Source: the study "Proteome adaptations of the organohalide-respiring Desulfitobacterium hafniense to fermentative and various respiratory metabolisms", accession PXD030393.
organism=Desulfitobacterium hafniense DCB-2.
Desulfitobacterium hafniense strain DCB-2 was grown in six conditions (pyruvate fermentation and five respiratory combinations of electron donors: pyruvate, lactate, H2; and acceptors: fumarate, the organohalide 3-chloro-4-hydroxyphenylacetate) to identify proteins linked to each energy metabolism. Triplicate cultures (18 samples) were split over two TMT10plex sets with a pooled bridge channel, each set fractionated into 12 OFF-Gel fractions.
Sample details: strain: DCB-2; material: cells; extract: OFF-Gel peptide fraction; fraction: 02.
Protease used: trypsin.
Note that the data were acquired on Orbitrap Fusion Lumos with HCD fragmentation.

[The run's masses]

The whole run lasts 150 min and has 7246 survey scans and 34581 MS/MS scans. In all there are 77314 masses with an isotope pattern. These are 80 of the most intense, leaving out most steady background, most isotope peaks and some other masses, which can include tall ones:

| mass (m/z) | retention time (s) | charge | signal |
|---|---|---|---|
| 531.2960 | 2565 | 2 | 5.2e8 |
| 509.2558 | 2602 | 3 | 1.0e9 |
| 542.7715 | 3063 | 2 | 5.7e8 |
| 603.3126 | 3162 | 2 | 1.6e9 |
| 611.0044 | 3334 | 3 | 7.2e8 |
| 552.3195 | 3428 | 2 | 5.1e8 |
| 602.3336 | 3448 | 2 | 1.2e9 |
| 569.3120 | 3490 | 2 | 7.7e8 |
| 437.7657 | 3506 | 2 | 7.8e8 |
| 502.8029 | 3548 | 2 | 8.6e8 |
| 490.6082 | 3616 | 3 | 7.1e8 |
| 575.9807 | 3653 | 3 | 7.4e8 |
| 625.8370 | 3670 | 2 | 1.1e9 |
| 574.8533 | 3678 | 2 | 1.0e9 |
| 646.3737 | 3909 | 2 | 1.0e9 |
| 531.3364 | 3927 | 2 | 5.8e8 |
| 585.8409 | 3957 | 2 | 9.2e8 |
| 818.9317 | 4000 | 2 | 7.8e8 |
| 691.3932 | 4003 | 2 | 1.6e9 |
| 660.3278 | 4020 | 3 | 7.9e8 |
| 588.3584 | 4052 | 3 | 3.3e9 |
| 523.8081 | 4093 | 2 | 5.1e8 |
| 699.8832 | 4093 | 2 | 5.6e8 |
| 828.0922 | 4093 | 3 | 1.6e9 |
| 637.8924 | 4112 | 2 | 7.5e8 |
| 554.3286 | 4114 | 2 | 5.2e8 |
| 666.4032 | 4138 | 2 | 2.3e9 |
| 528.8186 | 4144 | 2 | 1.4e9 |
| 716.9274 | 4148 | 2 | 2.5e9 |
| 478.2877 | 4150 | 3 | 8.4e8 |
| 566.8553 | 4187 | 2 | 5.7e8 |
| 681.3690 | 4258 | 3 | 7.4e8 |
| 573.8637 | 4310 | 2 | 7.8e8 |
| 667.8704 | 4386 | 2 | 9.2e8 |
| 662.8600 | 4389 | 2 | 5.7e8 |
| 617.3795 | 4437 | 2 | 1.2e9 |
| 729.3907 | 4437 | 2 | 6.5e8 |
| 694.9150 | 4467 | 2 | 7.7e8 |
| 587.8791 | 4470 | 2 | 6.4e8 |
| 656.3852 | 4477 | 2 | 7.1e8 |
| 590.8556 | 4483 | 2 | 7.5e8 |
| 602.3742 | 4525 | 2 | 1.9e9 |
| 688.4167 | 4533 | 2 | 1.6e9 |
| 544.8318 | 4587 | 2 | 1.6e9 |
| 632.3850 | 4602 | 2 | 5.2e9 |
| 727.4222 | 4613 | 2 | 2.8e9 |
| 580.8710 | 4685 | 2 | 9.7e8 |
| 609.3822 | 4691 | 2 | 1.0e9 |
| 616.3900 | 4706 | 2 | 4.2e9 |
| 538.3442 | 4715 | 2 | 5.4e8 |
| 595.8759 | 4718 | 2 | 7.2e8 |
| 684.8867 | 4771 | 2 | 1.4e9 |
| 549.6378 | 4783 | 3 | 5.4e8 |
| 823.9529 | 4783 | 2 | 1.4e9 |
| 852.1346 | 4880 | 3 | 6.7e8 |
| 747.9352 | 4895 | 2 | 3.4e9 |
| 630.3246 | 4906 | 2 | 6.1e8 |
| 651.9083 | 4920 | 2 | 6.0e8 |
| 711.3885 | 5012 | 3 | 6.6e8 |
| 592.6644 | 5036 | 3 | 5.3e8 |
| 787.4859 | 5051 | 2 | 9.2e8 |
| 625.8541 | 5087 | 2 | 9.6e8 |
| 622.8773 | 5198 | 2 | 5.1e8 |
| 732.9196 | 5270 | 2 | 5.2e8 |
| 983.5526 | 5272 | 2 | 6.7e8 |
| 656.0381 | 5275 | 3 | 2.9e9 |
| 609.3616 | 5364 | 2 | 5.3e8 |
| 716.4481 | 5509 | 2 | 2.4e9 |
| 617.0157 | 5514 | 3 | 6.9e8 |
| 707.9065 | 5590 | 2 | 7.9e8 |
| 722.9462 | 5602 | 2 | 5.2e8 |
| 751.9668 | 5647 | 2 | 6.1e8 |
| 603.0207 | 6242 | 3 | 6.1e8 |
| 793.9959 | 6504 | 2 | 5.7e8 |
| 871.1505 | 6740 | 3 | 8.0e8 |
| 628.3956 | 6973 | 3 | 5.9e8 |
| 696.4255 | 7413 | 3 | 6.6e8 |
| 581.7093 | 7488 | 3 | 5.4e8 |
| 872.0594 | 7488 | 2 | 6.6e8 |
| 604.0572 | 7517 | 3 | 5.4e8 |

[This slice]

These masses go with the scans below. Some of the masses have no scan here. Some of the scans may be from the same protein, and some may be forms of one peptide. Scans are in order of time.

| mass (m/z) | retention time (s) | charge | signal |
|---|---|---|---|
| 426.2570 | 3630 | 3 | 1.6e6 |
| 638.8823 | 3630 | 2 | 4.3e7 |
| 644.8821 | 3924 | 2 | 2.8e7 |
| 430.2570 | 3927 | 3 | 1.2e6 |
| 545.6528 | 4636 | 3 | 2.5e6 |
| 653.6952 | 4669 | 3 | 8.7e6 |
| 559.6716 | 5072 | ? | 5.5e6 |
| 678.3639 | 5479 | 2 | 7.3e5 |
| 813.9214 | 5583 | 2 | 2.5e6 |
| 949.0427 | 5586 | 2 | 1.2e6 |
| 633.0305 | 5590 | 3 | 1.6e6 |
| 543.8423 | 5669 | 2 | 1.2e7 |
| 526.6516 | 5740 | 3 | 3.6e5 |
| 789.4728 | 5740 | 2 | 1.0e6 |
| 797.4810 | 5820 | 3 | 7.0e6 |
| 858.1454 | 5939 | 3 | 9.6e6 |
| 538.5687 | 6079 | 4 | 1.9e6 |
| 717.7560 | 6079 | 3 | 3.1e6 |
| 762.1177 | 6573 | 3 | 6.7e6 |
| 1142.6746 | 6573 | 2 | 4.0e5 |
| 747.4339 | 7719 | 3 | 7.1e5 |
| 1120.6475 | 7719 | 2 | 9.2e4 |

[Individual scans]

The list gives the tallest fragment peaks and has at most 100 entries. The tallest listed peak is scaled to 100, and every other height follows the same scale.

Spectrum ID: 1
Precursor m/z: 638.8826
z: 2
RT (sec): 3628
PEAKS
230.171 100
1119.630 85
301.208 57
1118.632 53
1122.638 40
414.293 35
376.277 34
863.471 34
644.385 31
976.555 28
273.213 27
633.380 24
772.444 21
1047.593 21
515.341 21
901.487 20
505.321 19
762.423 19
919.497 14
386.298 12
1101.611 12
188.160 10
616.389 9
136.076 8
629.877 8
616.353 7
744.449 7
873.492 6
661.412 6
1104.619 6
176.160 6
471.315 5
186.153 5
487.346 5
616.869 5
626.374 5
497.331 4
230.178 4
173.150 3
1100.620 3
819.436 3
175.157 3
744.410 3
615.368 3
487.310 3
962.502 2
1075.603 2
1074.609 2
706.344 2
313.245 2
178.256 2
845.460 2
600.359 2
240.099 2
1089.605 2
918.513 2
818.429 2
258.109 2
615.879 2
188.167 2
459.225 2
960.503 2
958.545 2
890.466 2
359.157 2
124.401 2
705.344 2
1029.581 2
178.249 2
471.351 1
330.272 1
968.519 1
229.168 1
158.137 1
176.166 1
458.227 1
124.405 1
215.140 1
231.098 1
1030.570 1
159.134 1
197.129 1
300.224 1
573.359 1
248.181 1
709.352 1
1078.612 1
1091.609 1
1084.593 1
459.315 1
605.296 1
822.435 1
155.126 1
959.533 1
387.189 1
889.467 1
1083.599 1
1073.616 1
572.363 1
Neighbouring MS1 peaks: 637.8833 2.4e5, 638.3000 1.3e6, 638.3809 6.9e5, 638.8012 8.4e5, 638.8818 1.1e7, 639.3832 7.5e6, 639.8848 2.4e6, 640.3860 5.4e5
Likeliest peptide: [+229.1629]-ALTEQEK[+229.1629]
Assignment confidence: near certain
Alternative assignments: -
From: 4Fe-4S ferredoxin iron-sulfur binding domain protein (Dhaf_1983, B8FRA8)
Ion assignments: 197.13: int. LT-H2O, 215.14: int. LT, 230.17: cleaved tag, 231.10: int. TE, 240.10: int. EQ-H2O, 258.11: int. EQ, 273.21: a1, 301.21: b1, 359.16: int. TEQ, 376.28: y1, 386.30: a2, 414.29: b2, 487.31: y2-H2O, 487.35: a3, 497.33: b3-H2O, 505.32: y2, 515.34: b3, 615.37: y3-H2O, 616.35: y3-NH3, 616.39: a4, 626.37: b4-H2O, 629.88: p-H2O++, 633.38: y3, 644.39: b4, 744.41: y4-H2O, 744.45: a5, 762.42: y4, 772.44: b5, 845.46: y5-H2O, 863.47: y5, 873.49: a6, 901.49: b6, 958.55: y6-H2O, 959.53: y6-NH3, 976.56: y6

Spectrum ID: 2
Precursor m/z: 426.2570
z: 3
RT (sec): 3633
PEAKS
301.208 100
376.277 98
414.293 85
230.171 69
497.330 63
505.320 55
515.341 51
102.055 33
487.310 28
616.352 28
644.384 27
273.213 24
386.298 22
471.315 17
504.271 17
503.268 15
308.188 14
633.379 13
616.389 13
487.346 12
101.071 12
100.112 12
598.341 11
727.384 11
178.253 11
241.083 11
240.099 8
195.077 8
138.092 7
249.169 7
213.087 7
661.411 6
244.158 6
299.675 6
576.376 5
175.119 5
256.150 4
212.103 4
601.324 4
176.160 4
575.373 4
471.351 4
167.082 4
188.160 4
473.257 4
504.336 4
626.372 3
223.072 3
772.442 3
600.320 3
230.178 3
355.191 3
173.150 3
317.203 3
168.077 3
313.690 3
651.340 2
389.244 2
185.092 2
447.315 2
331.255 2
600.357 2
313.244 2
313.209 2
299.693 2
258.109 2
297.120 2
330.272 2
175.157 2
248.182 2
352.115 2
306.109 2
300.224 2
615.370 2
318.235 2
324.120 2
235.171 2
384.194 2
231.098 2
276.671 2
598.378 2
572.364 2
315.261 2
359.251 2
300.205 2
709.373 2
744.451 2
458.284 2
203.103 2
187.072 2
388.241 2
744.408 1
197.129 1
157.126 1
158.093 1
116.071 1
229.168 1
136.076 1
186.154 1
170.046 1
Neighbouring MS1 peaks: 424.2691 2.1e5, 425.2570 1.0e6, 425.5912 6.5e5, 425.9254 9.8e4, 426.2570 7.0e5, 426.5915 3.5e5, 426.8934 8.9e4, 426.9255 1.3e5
Same neutral mass as scan 1, at another charge and at about the same time. Shared peaks include scan 1's b1, b2, b3, b4, b5, y1, y2 and y3.
Likeliest peptide: [+229.1629]-ALTEQEK[+229.1629]
Assignment confidence: near certain
Alternative assignments: -
From: 4Fe-4S ferredoxin iron-sulfur binding domain protein (Dhaf_1983, B8FRA8)
Ion assignments: 101.07: immonium Q, 102.06: immonium E, 203.10: int. TE-CO, 213.09: int. TE-H2O, 230.17: cleaved tag, 231.10: int. TE, 240.10: int. EQ-H2O, 244.16: y2-H2O++, 258.11: int. EQ, 273.21: a1, 301.21: b1, 308.19: y3-H2O++, 359.25: y1-NH3, 376.28: y1, 386.30: a2, 414.29: b2, 487.31: y2-H2O, 487.35: a3, 497.33: b3-H2O, 505.32: y2, 515.34: b3, 615.37: y3-H2O, 616.35: y3-NH3, 616.39: a4, 626.37: b4-H2O, 633.38: y3, 644.38: b4, 744.41: y4-H2O, 744.45: a5, 772.44: b5

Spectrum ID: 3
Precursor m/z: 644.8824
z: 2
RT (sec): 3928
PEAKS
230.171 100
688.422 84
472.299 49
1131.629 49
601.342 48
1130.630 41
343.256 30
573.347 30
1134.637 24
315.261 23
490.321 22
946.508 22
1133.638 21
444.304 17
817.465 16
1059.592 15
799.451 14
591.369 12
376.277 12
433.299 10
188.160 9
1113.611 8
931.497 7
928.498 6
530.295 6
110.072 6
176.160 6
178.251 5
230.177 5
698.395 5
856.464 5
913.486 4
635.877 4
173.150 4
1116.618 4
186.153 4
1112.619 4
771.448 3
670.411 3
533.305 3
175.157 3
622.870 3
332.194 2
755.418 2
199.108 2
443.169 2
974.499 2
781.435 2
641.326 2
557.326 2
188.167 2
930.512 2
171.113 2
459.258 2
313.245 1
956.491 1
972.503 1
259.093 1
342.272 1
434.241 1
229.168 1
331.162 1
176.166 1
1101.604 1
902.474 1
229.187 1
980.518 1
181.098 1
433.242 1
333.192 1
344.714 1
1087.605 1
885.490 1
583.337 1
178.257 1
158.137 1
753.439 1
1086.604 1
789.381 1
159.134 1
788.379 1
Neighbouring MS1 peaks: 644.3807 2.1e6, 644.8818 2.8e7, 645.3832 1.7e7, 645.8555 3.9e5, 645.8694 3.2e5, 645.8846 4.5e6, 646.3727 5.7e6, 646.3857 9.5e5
Likeliest peptide: [+229.1629]-LEEPTGGK[+229.1629]
Assignment confidence: near certain
Alternative assignments: -
From: Methionine import ATP-binding protein MetN (metN, Q24QI5)
Ion assignments: 171.11: int. PT-CO, 181.10: int. PT-H2O, 199.11: int. PT, 230.17: cleaved tag, 259.09: int. EE, 315.26: a1, 343.26: b1, 344.71: y5++, 376.28: y1, 433.30: y2, 444.30: a2, 472.30: b2, 490.32: y3, 573.35: a3, 583.34: b3-H2O, 591.37: y4, 601.34: b3, 635.88: p-H2O++, 670.41: y5-H2O, 688.42: y5, 698.40: b4, 771.45: a5, 781.44: b5-H2O, 799.45: b5, 817.47: y6, 856.46: b6, 885.49: a7, 913.49: b7, 928.50: y7-H2O, 946.51: y7

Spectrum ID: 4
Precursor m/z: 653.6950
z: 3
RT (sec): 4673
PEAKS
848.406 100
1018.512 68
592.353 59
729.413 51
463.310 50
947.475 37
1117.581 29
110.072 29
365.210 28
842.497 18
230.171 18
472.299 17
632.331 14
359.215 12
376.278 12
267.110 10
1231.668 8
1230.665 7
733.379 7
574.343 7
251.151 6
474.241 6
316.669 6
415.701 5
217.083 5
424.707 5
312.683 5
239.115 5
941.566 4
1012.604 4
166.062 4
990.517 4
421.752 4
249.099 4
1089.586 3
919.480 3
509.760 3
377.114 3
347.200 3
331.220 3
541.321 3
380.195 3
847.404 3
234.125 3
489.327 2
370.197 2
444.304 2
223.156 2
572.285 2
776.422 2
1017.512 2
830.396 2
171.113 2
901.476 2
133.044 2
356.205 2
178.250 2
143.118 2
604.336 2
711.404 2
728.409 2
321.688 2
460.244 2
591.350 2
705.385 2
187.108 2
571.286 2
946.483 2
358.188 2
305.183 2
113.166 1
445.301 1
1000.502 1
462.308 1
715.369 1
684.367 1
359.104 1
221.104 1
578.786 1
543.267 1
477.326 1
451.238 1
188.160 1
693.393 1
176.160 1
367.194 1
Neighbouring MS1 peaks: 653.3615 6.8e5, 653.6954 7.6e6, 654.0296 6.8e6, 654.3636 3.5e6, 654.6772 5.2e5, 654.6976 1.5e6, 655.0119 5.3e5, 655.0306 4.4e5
Likeliest peptide: [+229.1629]-EIC[+57.0215]TDVAVIHESK[+229.1629]
Assignment confidence: near certain
Alternative assignments: -
From: Methionine import ATP-binding protein MetN (metN, Q24QI5)
Ion assignments: 110.07: immonium H, 133.04: immonium C(cam), 143.12: int. VA-CO, 171.11: int. VA, 217.08: int. TD, 223.16: y2-H2O++, 230.17: cleaved tag, 239.12: int. HE-CO, 249.10: int. HE-H2O, 251.15: int. IH, 267.11: int. HE, 331.22: a1, 356.21: y4-H2O++, 359.10: int. C[+57.0215]TD-H2O, 359.22: b1, 365.21: y4++, 376.28: y1, 377.11: int. C[+57.0215]TD, 380.20: int. IHE, 421.75: y5++, 444.30: a2, 445.30: y2-H2O, 463.31: y2, 472.30: b2, 574.34: y3-H2O, 592.35: y3, 604.34: a3, 632.33: b3, 684.37: b10++, 705.39: a4, 711.40: y4-H2O, 715.37: b4-H2O, 729.41: y4, 733.38: b4, 830.40: b5-H2O, 842.50: y5, 848.41: b5, 919.48: a6, 941.57: y6, 947.48: b6, 990.52: a7, 1000.50: b7-H2O, 1012.60: y7, 1018.51: b7, 1089.59: a8, 1117.58: b8, 1230.67: b9, 1231.67: b9 M+1

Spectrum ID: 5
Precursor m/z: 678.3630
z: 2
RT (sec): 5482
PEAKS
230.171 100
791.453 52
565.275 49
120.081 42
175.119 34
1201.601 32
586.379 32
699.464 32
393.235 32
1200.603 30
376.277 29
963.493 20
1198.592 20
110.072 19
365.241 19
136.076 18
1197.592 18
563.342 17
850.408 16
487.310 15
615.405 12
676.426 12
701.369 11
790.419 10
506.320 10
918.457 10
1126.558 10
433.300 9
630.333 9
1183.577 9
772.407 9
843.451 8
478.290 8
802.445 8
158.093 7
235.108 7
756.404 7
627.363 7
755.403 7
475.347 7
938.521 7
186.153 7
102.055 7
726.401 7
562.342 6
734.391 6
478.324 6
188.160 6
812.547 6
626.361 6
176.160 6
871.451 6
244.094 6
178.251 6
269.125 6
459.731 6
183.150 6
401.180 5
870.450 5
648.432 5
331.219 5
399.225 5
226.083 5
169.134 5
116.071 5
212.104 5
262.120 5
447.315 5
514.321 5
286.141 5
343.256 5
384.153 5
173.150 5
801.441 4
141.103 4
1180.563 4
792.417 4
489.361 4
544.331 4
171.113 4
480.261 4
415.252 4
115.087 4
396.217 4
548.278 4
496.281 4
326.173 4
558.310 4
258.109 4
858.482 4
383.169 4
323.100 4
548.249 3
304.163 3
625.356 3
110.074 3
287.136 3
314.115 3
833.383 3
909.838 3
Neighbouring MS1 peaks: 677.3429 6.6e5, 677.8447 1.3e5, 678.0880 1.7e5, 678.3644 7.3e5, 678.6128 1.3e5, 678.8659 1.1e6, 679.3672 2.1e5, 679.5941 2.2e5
Likeliest peptide: [+229.1629]-YIGLDFNER
Assignment confidence: near certain
Alternative assignments: -
From: 1,4-alpha-glucan branching enzyme GlgB (glgB, B8G1G7)
Ion assignments: 102.06: immonium E, 120.08: immonium F, 136.08: immonium Y, 158.09: y1-NH3, 175.12: y1, 230.17: cleaved tag, 286.14: int. GLD, 287.14: y2-NH3, 304.16: y2, 365.24: a1, 393.24: b1, 399.23: int. IGLD, 401.18: y3-NH3, 478.32: a2, 506.32: b2, 548.25: y4-NH3, 563.34: b3, 565.28: y4, 648.43: a4, 676.43: b4, 791.45: b5, 833.38: y7-NH3, 850.41: y7, 938.52: b6, 963.49: y8

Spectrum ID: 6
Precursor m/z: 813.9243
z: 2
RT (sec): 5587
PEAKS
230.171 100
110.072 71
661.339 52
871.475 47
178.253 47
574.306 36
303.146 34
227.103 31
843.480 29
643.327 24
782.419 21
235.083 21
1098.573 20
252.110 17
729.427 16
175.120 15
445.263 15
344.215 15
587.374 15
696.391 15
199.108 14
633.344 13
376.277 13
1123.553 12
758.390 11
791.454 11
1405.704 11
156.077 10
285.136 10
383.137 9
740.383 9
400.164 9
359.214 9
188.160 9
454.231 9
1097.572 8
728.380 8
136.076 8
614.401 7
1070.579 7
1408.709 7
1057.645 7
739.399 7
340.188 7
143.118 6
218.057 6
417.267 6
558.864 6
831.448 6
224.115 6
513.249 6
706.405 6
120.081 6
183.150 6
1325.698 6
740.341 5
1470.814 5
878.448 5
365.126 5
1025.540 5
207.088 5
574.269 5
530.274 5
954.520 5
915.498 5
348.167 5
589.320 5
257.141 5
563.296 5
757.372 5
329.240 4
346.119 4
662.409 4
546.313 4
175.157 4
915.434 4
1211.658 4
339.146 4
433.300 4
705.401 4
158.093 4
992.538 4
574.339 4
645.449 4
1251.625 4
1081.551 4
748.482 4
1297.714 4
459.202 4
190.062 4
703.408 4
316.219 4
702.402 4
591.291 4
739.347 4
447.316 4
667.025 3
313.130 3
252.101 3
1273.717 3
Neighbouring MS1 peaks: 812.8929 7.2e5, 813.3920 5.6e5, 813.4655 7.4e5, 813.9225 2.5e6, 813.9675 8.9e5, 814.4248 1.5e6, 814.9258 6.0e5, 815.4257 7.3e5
Likeliest peptide: [+229.1629]-NTESPIPELNHF
Assignment confidence: near certain
Alternative assignments: -
From: Uncharacterized protein (Dhaf_3033, B8FZZ5)
Ion assignments: 110.07: immonium H, 120.08: immonium F, 230.17: cleaved tag, 285.14: y2-H2O, 303.15: y2, 316.22: a1, 340.19: int. IPE, 344.22: b1, 400.16: y3-NH3, 417.27: a2, 445.26: b2, 454.23: int. PELN, 513.25: y4-NH3, 530.27: y4, 546.31: a3, 574.31: b3, 591.29: int. PELNH, 633.34: a4, 643.33: b4-H2O, 661.34: b4, 739.35: y6-NH3, 740.38: b5-H2O, 758.39: b5, 843.48: a6, 871.48: b6, 1097.57: b8

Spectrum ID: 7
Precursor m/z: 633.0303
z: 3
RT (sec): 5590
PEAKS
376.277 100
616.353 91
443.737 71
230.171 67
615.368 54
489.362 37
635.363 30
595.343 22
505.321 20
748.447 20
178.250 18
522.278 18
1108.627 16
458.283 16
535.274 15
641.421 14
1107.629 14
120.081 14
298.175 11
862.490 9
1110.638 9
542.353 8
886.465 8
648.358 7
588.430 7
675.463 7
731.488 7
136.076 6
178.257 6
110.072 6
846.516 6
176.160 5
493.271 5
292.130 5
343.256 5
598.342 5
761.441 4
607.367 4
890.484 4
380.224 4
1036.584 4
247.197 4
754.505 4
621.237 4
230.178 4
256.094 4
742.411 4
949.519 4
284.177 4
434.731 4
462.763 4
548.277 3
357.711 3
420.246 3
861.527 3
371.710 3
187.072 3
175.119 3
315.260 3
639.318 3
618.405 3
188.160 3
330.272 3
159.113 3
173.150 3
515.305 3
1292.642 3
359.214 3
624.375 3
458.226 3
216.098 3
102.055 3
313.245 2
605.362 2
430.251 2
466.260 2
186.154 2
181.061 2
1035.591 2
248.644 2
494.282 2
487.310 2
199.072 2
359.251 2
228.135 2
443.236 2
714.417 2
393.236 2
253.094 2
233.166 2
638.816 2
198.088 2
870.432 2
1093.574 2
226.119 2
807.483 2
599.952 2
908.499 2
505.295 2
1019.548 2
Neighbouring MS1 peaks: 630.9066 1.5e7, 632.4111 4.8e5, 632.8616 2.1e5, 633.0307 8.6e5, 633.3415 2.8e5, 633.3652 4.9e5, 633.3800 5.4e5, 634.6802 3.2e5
Likeliest peptide: [+229.1629]-YEILNSSGESVLK[+229.1629]
Assignment confidence: near certain
Alternative assignments: -
From: 1,4-alpha-glucan branching enzyme GlgB (glgB, B8G1G7)
Ion assignments: 102.06: immonium E, 136.08: immonium Y, 230.17: cleaved tag, 359.25: y1-NH3, 376.28: y1, 393.24: b1, 489.36: y2, 494.28: a2, 522.28: b2, 588.43: y3, 607.37: a3, 635.36: b3, 675.46: y4, 748.45: b4, 861.53: y6, 862.49: b5, 949.52: b6, 1035.59: y8, 1093.57: b8

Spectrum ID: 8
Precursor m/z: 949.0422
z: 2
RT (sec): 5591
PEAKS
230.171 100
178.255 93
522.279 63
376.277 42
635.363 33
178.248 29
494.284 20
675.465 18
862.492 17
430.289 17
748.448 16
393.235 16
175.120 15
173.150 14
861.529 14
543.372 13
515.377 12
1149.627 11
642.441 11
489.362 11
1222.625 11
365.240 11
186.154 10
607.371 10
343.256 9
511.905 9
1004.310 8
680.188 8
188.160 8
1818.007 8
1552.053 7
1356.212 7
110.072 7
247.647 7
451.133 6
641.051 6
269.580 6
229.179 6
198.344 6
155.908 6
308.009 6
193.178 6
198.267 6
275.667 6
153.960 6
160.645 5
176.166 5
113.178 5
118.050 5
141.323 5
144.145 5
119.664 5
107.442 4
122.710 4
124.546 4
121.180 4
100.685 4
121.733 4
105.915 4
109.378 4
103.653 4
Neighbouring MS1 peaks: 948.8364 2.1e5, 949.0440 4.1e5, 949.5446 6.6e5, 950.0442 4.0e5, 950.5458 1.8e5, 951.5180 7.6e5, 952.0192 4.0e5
Same neutral mass as scan 7, at another charge and at about the same time. Recurring here: that scan's b2, b3, b4, b5, y1, y2, y4 and y6.
Likeliest peptide: [+229.1629]-YEILNSSGESVLK[+229.1629]
Assignment confidence: near certain
Alternative assignments: -
From: 1,4-alpha-glucan branching enzyme GlgB (glgB, B8G1G7)
Ion assignments: 230.17: cleaved tag, 365.24: a1, 376.28: y1, 393.24: b1, 489.36: y2, 494.28: a2, 522.28: b2, 607.37: a3, 635.36: b3, 675.47: y4, 748.45: b4, 861.53: y6, 862.49: b5, 1149.63: y9, 1222.63: b9

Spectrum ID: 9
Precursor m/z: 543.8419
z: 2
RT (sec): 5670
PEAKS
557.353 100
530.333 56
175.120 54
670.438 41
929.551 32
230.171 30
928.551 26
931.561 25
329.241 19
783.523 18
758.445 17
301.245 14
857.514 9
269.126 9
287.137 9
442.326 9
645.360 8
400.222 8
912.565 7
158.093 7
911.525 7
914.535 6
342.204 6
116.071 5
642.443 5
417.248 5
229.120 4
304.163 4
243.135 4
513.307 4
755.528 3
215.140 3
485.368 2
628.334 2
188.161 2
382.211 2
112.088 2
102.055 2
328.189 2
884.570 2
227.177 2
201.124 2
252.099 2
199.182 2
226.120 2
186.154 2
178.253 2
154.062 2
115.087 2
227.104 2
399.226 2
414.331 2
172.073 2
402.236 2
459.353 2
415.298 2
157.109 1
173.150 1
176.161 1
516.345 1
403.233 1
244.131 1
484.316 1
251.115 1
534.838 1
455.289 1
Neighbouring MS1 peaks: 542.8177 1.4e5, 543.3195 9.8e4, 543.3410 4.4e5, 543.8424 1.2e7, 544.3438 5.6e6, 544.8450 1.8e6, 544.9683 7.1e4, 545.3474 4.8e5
Likeliest peptide: [+229.1629]-VIDILER
Assignment confidence: near certain
Alternative assignments: -
From: DUF4083 domain-containing protein (Dhaf_3205, B8G1H2)
Ion assignments: 102.06: immonium E, 112.09: immonium R-NH3, 157.11: y1-H2O, 158.09: y1-NH3, 175.12: y1, 199.18: int. IL-CO, 201.12: int. ID-CO, 215.14: int. LE-CO, 227.18: int. IL, 229.12: int. ID, 230.17: cleaved tag, 243.14: int. LE, 287.14: y2-NH3, 301.25: a1, 304.16: y2, 329.24: b1, 342.20: int. IDI, 400.22: y3-NH3, 414.33: a2, 417.25: y3, 442.33: b2, 455.29: int. IDIL, 513.31: y4-NH3, 530.33: y4, 534.84: p-H2O++, 557.35: b3, 628.33: y5-NH3, 642.44: a4, 645.36: y5, 670.44: b4, 755.53: a5, 758.45: y6, 783.52: b5, 884.57: a6, 912.57: b6

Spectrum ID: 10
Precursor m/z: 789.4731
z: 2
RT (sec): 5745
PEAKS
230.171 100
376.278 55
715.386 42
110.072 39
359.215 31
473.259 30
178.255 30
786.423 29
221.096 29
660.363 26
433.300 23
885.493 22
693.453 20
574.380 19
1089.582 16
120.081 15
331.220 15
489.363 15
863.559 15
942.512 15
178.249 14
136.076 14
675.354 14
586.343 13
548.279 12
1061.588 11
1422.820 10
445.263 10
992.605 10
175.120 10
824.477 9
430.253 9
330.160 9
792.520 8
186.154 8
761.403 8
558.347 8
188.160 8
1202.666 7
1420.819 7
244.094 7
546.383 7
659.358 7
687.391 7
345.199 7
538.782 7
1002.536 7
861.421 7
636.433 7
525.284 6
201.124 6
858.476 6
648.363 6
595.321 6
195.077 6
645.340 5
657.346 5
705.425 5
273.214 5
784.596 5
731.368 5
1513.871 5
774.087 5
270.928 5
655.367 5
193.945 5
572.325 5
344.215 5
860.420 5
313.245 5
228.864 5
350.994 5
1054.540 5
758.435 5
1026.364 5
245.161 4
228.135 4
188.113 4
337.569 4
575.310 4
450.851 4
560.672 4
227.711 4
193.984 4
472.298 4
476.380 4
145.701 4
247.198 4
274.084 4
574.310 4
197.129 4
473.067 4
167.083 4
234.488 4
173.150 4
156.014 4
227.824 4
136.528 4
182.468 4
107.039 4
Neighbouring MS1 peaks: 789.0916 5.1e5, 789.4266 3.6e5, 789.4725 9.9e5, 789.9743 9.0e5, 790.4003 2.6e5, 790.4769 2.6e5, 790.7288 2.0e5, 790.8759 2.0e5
Likeliest peptide: [+229.1629]-ENLEAVGFIK[+229.1629]
Assignment confidence: near certain
Alternative assignments: -
From: 1,4-alpha-glucan branching enzyme GlgB (glgB, B8G1G7)
Ion assignments: 120.08: immonium F, 228.14: int. AVG, 230.17: cleaved tag, 331.22: a1, 359.22: b1, 376.28: y1, 445.26: a2, 473.26: b2, 489.36: y2, 558.35: a3, 586.34: b3, 636.43: y3, 687.39: a4, 693.45: y4, 715.39: b4, 786.42: b5, 792.52: y5, 863.56: y6, 885.49: b6, 942.51: b7, 992.61: y7, 1061.59: a8, 1089.58: b8, 1202.67: b9

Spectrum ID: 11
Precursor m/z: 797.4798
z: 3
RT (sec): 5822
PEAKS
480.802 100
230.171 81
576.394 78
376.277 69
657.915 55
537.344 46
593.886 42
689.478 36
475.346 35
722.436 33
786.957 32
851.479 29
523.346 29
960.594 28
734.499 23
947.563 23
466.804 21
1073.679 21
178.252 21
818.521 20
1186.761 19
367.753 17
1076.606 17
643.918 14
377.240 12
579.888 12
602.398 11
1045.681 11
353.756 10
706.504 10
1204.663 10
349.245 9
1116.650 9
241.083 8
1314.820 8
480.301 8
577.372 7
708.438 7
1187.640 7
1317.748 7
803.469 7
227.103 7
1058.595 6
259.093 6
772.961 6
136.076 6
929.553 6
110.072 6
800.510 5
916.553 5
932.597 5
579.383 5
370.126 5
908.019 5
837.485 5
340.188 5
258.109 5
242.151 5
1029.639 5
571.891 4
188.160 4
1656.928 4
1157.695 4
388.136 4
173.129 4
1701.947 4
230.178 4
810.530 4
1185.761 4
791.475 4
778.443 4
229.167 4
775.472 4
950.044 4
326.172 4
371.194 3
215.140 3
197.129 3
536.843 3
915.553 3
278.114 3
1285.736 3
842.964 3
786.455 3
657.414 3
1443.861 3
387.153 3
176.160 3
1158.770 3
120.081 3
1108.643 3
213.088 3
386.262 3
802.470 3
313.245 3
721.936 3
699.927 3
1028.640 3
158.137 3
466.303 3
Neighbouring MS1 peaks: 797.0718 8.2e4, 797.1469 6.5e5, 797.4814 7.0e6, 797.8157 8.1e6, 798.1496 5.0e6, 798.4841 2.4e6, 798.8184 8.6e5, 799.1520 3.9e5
Likeliest peptide: [+229.1629]-FK[+229.1629]PEILQEEEITVK[+229.1629]
Assignment confidence: near certain
Alternative assignments: -
From: 4Fe-4S ferredoxin iron-sulfur binding domain protein (Dhaf_1983, B8FRA8)
Ion assignments: 120.08: immonium F, 197.13: int. IT-H2O, 215.14: int. IT, 227.10: int. PE, 230.17: cleaved tag, 241.08: int. EE-H2O, 242.15: int. LQ, 258.11: int. QE, 259.09: int. EE, 340.19: int. PEI, 349.25: a1, 367.75: b2++, 370.13: int. EEE-H2O, 371.19: int. LQE, 376.28: y1, 377.24: b1, 387.15: int. QEE, 388.14: int. EEE, 475.35: y2, 480.80: b4++, 537.34: b5++, 576.39: y3, 593.89: b6++, 657.92: b7++, 689.48: y4, 706.50: a2, 722.44: b8++, 734.50: b2, 778.44: b9-NH3++, 786.96: b9++, 791.48: p-H2O+++, 800.51: y5-H2O, 818.52: y5, 842.96: b10-NH3++, 851.48: b10++, 908.02: b11++, 929.55: y6-H2O, 932.60: a4, 947.56: y6, 960.59: b4, 1045.68: a5, 1058.60: y7-H2O, 1073.68: b5, 1076.61: y7, 1158.77: a6, 1186.76: b6, 1187.64: y8-NH3, 1204.66: y8, 1314.82: b7, 1317.75: y9, 1443.86: b8, 1656.93: y12, 1701.95: b10

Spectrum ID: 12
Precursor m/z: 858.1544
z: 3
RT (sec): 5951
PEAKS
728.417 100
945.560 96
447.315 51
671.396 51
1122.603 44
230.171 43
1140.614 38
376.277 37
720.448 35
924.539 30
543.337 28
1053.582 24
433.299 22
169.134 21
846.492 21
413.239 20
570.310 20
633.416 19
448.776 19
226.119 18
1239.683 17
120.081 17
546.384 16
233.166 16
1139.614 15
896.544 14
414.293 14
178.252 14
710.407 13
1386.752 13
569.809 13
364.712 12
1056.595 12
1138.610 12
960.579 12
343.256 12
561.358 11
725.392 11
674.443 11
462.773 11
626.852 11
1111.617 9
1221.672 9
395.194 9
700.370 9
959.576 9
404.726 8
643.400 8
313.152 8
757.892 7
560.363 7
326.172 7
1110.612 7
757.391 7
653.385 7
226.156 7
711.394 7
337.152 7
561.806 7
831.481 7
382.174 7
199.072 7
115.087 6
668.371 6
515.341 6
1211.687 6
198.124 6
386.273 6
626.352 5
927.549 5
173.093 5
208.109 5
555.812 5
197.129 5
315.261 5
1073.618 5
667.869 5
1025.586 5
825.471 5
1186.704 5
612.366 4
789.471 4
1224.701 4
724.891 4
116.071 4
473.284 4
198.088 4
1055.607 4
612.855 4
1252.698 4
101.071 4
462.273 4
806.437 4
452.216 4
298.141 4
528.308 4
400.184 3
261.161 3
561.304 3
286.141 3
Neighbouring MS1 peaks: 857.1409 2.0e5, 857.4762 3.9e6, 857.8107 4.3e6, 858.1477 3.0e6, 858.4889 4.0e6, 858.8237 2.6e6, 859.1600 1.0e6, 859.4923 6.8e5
Likeliest peptide: [+229.1629]-IAEQGPVESVFIQPQSSVAK[+229.1629]
Assignment confidence: near certain
Alternative assignments: -
From: Methionine import ATP-binding protein MetN (metN, Q24QI5)
Ion assignments: 101.07: immonium Q, 120.08: immonium F, 169.13: int. PV-CO, 197.13: int. PV, 198.12: int. QP-CO, 226.12: int. QP, 230.17: cleaved tag, 233.17: int. FI-CO, 261.16: int. FI, 313.15: int. PQS, 315.26: a1, 326.17: int. PVE, 343.26: b1, 376.28: y1, 400.18: int. PQSS, 414.29: b2, 447.32: y2, 473.28: y7++, 515.34: a3, 528.31: y8-H2O++, 543.34: b3, 546.38: y3, 633.42: y4, 643.40: a4, 653.39: b4-H2O, 671.40: b4, 710.41: b5-H2O, 711.39: b5-NH3, 720.45: y5, 728.42: b5, 825.47: b6, 831.48: y6-NH3, 896.54: a7, 924.54: b7, 927.55: y7-H2O, 945.56: y7, 1025.59: a8, 1053.58: b8, 1055.61: y8-H2O, 1056.60: y8-NH3, 1073.62: y8, 1122.60: b9-H2O, 1140.61: b9, 1186.70: y9, 1211.69: a10, 1221.67: b10-H2O, 1239.68: b10, 1386.75: b11

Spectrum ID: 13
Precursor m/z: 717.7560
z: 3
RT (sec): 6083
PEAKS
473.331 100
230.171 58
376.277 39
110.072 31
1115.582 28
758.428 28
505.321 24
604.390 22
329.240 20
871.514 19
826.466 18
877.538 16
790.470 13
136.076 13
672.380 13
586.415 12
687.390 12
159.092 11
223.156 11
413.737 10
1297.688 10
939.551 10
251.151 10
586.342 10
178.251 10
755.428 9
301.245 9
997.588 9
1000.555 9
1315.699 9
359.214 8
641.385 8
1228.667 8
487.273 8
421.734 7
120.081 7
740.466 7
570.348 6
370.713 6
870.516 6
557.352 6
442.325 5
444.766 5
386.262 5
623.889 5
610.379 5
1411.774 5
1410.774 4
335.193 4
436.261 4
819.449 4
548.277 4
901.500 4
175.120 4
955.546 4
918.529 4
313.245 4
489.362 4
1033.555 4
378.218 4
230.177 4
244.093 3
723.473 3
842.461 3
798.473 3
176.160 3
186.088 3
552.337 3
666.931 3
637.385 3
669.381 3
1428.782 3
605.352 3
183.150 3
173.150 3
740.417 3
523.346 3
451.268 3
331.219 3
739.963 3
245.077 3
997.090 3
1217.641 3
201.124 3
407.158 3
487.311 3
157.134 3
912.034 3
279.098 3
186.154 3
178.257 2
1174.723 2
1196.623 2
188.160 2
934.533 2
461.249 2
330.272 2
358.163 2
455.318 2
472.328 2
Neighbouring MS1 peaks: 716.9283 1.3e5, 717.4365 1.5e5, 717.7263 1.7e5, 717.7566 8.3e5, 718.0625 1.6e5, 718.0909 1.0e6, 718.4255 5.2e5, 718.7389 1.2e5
Likeliest peptide: [+229.1629]-EQVTAIEDISLHIPK[+229.1629]
Assignment confidence: near certain
Alternative assignments: -
From: a variant or close relative of Methionine import ATP-binding protein MetN (metN, Q24QI5)
Ion assignments: 110.07: immonium H, 201.12: int. VT, 223.16: int. LH-CO, 230.17: cleaved tag, 245.08: int. ED, 251.15: int. LH, 331.22: a1, 358.16: int. IED, 359.21: b1, 376.28: y1, 451.27: int. ISLH, 455.32: y2-H2O, 473.33: y2, 487.27: b2, 586.34: b3, 586.42: y3, 669.38: b4-H2O, 687.39: b4, 723.47: y4, 740.42: b5-H2O, 758.43: b5, 871.51: b6, 1000.56: b7, 1115.58: b8, 1228.67: b9, 1297.69: b10-H2O, 1315.70: b10, 1410.77: b11-H2O, 1411.77: b11-H2O M+1, 1428.78: b11

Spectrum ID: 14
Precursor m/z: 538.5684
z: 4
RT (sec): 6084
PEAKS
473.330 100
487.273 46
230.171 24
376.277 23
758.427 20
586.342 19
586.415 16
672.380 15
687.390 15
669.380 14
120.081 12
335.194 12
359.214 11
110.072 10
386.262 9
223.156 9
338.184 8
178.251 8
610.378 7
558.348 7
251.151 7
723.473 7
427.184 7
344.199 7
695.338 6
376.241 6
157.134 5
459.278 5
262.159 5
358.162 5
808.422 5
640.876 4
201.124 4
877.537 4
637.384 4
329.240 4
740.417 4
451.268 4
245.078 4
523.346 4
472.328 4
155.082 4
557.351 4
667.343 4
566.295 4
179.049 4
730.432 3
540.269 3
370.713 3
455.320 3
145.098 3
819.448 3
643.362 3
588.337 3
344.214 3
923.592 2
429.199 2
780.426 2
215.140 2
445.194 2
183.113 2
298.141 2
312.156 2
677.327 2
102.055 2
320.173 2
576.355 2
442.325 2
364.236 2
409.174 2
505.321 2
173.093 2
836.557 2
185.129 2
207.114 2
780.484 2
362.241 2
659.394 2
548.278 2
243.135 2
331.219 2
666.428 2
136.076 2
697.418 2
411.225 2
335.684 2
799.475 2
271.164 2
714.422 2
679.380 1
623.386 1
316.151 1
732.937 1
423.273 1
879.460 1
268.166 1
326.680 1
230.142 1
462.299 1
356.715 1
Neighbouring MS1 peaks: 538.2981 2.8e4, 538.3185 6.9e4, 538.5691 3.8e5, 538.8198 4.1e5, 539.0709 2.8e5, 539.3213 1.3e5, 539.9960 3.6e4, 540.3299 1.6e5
Same neutral mass as scan 13, at another charge and at about the same time. Shared peaks include that scan's b2, b3, b4, b5, y1, y2, y3 and y4.
Likeliest peptide: [+229.1629]-EQVTAIEDISLHIPK[+229.1629]
Assignment confidence: near certain
Alternative assignments: -
From: a variant or close relative of Methionine import ATP-binding protein MetN (metN, Q24QI5)
Ion assignments: 102.06: immonium E, 110.07: immonium H, 145.10: int. TA-CO, 155.08: int. TA-H2O, 157.13: int. AI-CO, 173.09: int. TA, 183.11: int. VT-H2O, 185.13: int. AI, 201.12: int. VT, 215.14: int. IE-CO, 223.16: int. LH-CO, 230.17: cleaved tag, 243.14: int. IE, 245.08: int. ED, 251.15: int. LH, 298.14: int. DIS-H2O, 316.15: int. DIS, 320.17: int. SLH-H2O, 331.22: a1, 338.18: int. SLH, 358.16: int. IED, 359.21: b1, 362.24: y4++, 364.24: int. LHI, 376.28: y1, 429.20: int. AIED, 445.19: int. EDIS, 451.27: int. ISLH, 455.32: y2-H2O, 459.28: a2, 462.30: y6++, 473.33: y2, 487.27: b2, 558.35: a3, 576.36: y8++, 586.34: b3, 586.42: y3, 640.88: y9++, 659.39: a4, 669.38: b4-H2O, 687.39: b4, 697.42: y10++, 723.47: y4, 730.43: a5, 732.94: y11++, 740.42: b5-H2O, 758.43: b5, 836.56: y5, 923.59: y6

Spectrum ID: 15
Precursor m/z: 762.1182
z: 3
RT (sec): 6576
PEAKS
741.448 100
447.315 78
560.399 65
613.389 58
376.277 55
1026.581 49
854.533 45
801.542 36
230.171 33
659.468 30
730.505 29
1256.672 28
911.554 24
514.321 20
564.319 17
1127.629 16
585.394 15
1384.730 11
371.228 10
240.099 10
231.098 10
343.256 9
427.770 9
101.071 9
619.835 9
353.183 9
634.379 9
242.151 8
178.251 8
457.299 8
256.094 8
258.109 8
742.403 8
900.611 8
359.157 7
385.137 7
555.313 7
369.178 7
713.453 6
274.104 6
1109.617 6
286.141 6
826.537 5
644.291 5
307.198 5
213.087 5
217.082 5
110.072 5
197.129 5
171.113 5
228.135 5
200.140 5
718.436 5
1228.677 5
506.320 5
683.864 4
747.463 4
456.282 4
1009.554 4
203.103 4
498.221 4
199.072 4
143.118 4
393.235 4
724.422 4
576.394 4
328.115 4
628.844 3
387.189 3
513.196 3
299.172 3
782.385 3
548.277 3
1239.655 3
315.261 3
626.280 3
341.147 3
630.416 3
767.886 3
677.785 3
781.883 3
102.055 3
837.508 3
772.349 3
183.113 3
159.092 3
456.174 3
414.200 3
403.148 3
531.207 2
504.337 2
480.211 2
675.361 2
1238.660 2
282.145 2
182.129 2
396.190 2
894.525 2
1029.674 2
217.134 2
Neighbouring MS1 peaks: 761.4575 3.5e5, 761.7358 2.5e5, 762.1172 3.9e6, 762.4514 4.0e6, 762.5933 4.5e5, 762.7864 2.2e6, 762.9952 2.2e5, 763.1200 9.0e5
Likeliest peptide: [+229.1629]-LNGVQLGDTEQVAAVLAK[+229.1629]
Assignment confidence: near certain
Alternative assignments: -
From: Uncharacterized protein (Dhaf_3033, B8FZZ5)
Ion assignments: 101.07: immonium Q, 102.06: immonium E, 143.12: int. LG-CO, 171.11: int. LG, 199.07: int. DT-H2O, 200.14: int. VQ-CO, 203.10: int. TE-CO, 213.09: int. TE-H2O, 217.08: int. DT, 228.14: int. VQ, 230.17: cleaved tag, 231.10: int. TE, 240.10: int. EQ-H2O, 242.15: int. QL, 256.09: int. GDT-H2O, 258.11: int. EQ, 274.10: int. GDT, 286.14: int. LGD, 299.17: int. QLG, 315.26: a1, 341.15: int. TEQ-H2O, 343.26: b1, 359.16: int. TEQ, 376.28: y1, 387.19: int. LGDT, 403.15: int. GDTE, 414.20: int. QLGD, 447.32: y2, 457.30: b2, 514.32: b3, 560.40: y3, 585.39: a4, 613.39: b4, 659.47: y4, 713.45: a5, 724.42: b5-NH3, 730.51: y5, 741.45: b5, 801.54: y6, 826.54: a6, 837.51: b6-NH3, 854.53: b6, 894.53: b7-NH3, 900.61: y7, 911.55: b7, 1009.55: b8-NH3, 1026.58: b8, 1109.62: b9-H2O, 1127.63: b9, 1228.68: a10, 1238.66: b10-H2O, 1239.66: b10-NH3, 1256.67: b10, 1384.73: b11

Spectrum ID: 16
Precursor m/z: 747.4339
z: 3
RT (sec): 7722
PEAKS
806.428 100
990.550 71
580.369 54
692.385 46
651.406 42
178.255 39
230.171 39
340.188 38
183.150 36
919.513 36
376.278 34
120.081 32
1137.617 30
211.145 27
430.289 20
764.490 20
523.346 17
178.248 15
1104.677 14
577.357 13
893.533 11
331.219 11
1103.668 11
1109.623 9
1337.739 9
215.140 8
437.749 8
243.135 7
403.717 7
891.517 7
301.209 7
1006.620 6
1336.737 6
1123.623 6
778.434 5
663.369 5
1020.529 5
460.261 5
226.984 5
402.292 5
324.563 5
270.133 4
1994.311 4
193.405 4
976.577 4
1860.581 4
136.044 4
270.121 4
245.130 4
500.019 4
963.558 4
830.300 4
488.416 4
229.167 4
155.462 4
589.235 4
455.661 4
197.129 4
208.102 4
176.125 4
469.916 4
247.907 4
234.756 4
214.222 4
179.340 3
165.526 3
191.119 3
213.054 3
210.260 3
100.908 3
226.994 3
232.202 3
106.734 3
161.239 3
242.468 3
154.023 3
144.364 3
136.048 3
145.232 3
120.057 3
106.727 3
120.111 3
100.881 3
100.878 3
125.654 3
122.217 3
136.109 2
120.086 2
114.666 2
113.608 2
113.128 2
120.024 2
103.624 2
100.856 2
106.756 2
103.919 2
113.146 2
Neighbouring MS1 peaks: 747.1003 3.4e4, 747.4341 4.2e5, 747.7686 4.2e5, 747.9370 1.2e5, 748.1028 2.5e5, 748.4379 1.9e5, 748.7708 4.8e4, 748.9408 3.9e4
Likeliest peptide: [+229.1629]-TVFDNIAFPLEIAGFK[+229.1629]
Assignment confidence: near certain
Alternative assignments: -
From: Methionine import ATP-binding protein MetN (metN, Q24QI5)
Ion assignments: 120.08: immonium F, 183.15: int. PL-CO, 211.15: int. PL, 215.14: int. LE-CO, 230.17: cleaved tag, 243.14: int. LE, 245.13: int. FP, 331.22: b1, 340.19: int. PLE, 376.28: y1, 402.29: a2, 430.29: b2, 523.35: y2, 577.36: b3, 580.37: y3, 651.41: y4, 692.39: b4, 764.49: y5, 778.43: a5, 806.43: b5, 891.52: a6, 893.53: y6, 919.51: b6, 990.55: b7, 1006.62: y7, 1103.67: y8, 1104.68: y8 M+1, 1109.62: a8, 1137.62: b8

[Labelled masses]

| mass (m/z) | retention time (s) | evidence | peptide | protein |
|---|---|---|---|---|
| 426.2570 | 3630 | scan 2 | [+229.1629]-ALTEQEK[+229.1629] | 4Fe-4S ferredoxin iron-sulfur binding domain protein (B8FRA8) |
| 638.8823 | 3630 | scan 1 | [+229.1629]-ALTEQEK[+229.1629] | 4Fe-4S ferredoxin iron-sulfur binding domain protein (B8FRA8) |
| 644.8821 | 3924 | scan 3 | [+229.1629]-LEEPTGGK[+229.1629] | metN |
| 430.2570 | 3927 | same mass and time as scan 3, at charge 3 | [+229.1629]-LEEPTGGK[+229.1629] | metN |
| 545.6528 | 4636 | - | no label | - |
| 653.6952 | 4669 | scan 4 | [+229.1629]-EIC[+57.0215]TDVAVIHESK[+229.1629] | metN |
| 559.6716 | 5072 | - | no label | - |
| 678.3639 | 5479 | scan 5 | [+229.1629]-YIGLDFNER | glgB |
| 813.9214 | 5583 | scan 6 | [+229.1629]-NTESPIPELNHF | Uncharacterized protein (B8FZZ5) |
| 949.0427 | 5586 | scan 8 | [+229.1629]-YEILNSSGESVLK[+229.1629] | glgB |
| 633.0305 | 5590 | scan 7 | [+229.1629]-YEILNSSGESVLK[+229.1629] | glgB |
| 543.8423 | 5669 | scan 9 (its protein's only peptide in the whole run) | [+229.1629]-VIDILER | DUF4083 domain-containing protein (B8G1H2) (rests on one peptide) |
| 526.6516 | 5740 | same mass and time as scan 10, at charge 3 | [+229.1629]-ENLEAVGFIK[+229.1629] | glgB |
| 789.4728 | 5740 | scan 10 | [+229.1629]-ENLEAVGFIK[+229.1629] | glgB |
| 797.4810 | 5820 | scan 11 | [+229.1629]-FK[+229.1629]PEILQEEEITVK[+229.1629] | 4Fe-4S ferredoxin iron-sulfur binding domain protein (B8FRA8) |
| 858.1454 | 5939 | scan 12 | [+229.1629]-IAEQGPVESVFIQPQSSVAK[+229.1629] | metN |
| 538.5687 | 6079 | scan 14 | [+229.1629]-EQVTAIEDISLHIPK[+229.1629] | a variant or close relative of metN |
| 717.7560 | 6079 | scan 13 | [+229.1629]-EQVTAIEDISLHIPK[+229.1629] | a variant or close relative of metN |
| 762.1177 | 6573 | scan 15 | [+229.1629]-LNGVQLGDTEQVAAVLAK[+229.1629] | Uncharacterized protein (B8FZZ5) |
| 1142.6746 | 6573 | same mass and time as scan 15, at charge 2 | [+229.1629]-LNGVQLGDTEQVAAVLAK[+229.1629] | Uncharacterized protein (B8FZZ5) |
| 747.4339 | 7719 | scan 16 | [+229.1629]-TVFDNIAFPLEIAGFK[+229.1629] | metN |
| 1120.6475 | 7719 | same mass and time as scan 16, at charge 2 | [+229.1629]-TVFDNIAFPLEIAGFK[+229.1629] | metN |

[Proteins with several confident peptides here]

- Scans 1, 2 and 11: 2 peptides of 4Fe-4S ferredoxin iron-sulfur binding domain protein (Dhaf_1983, B8FRA8). These scans cover residues 44-57 and 109-115 of its 291 residues.
- Scans 3, 4, 12, 13, 14 and 16: 5 peptides of Methionine import ATP-binding protein MetN (metN, Q24QI5) or of its close relatives.
- Scans 5, 7, 8 and 10: 3 peptides of 1,4-alpha-glucan branching enzyme GlgB (glgB, B8G1G7). These scans cover residues 113-125, 352-361 and 413-421 of its 648 residues.
- Scans 6 and 15: 2 peptides of Uncharacterized protein (Dhaf_3033, B8FZZ5). These scans cover residues 21-32 and 75-92 of its 104 residues.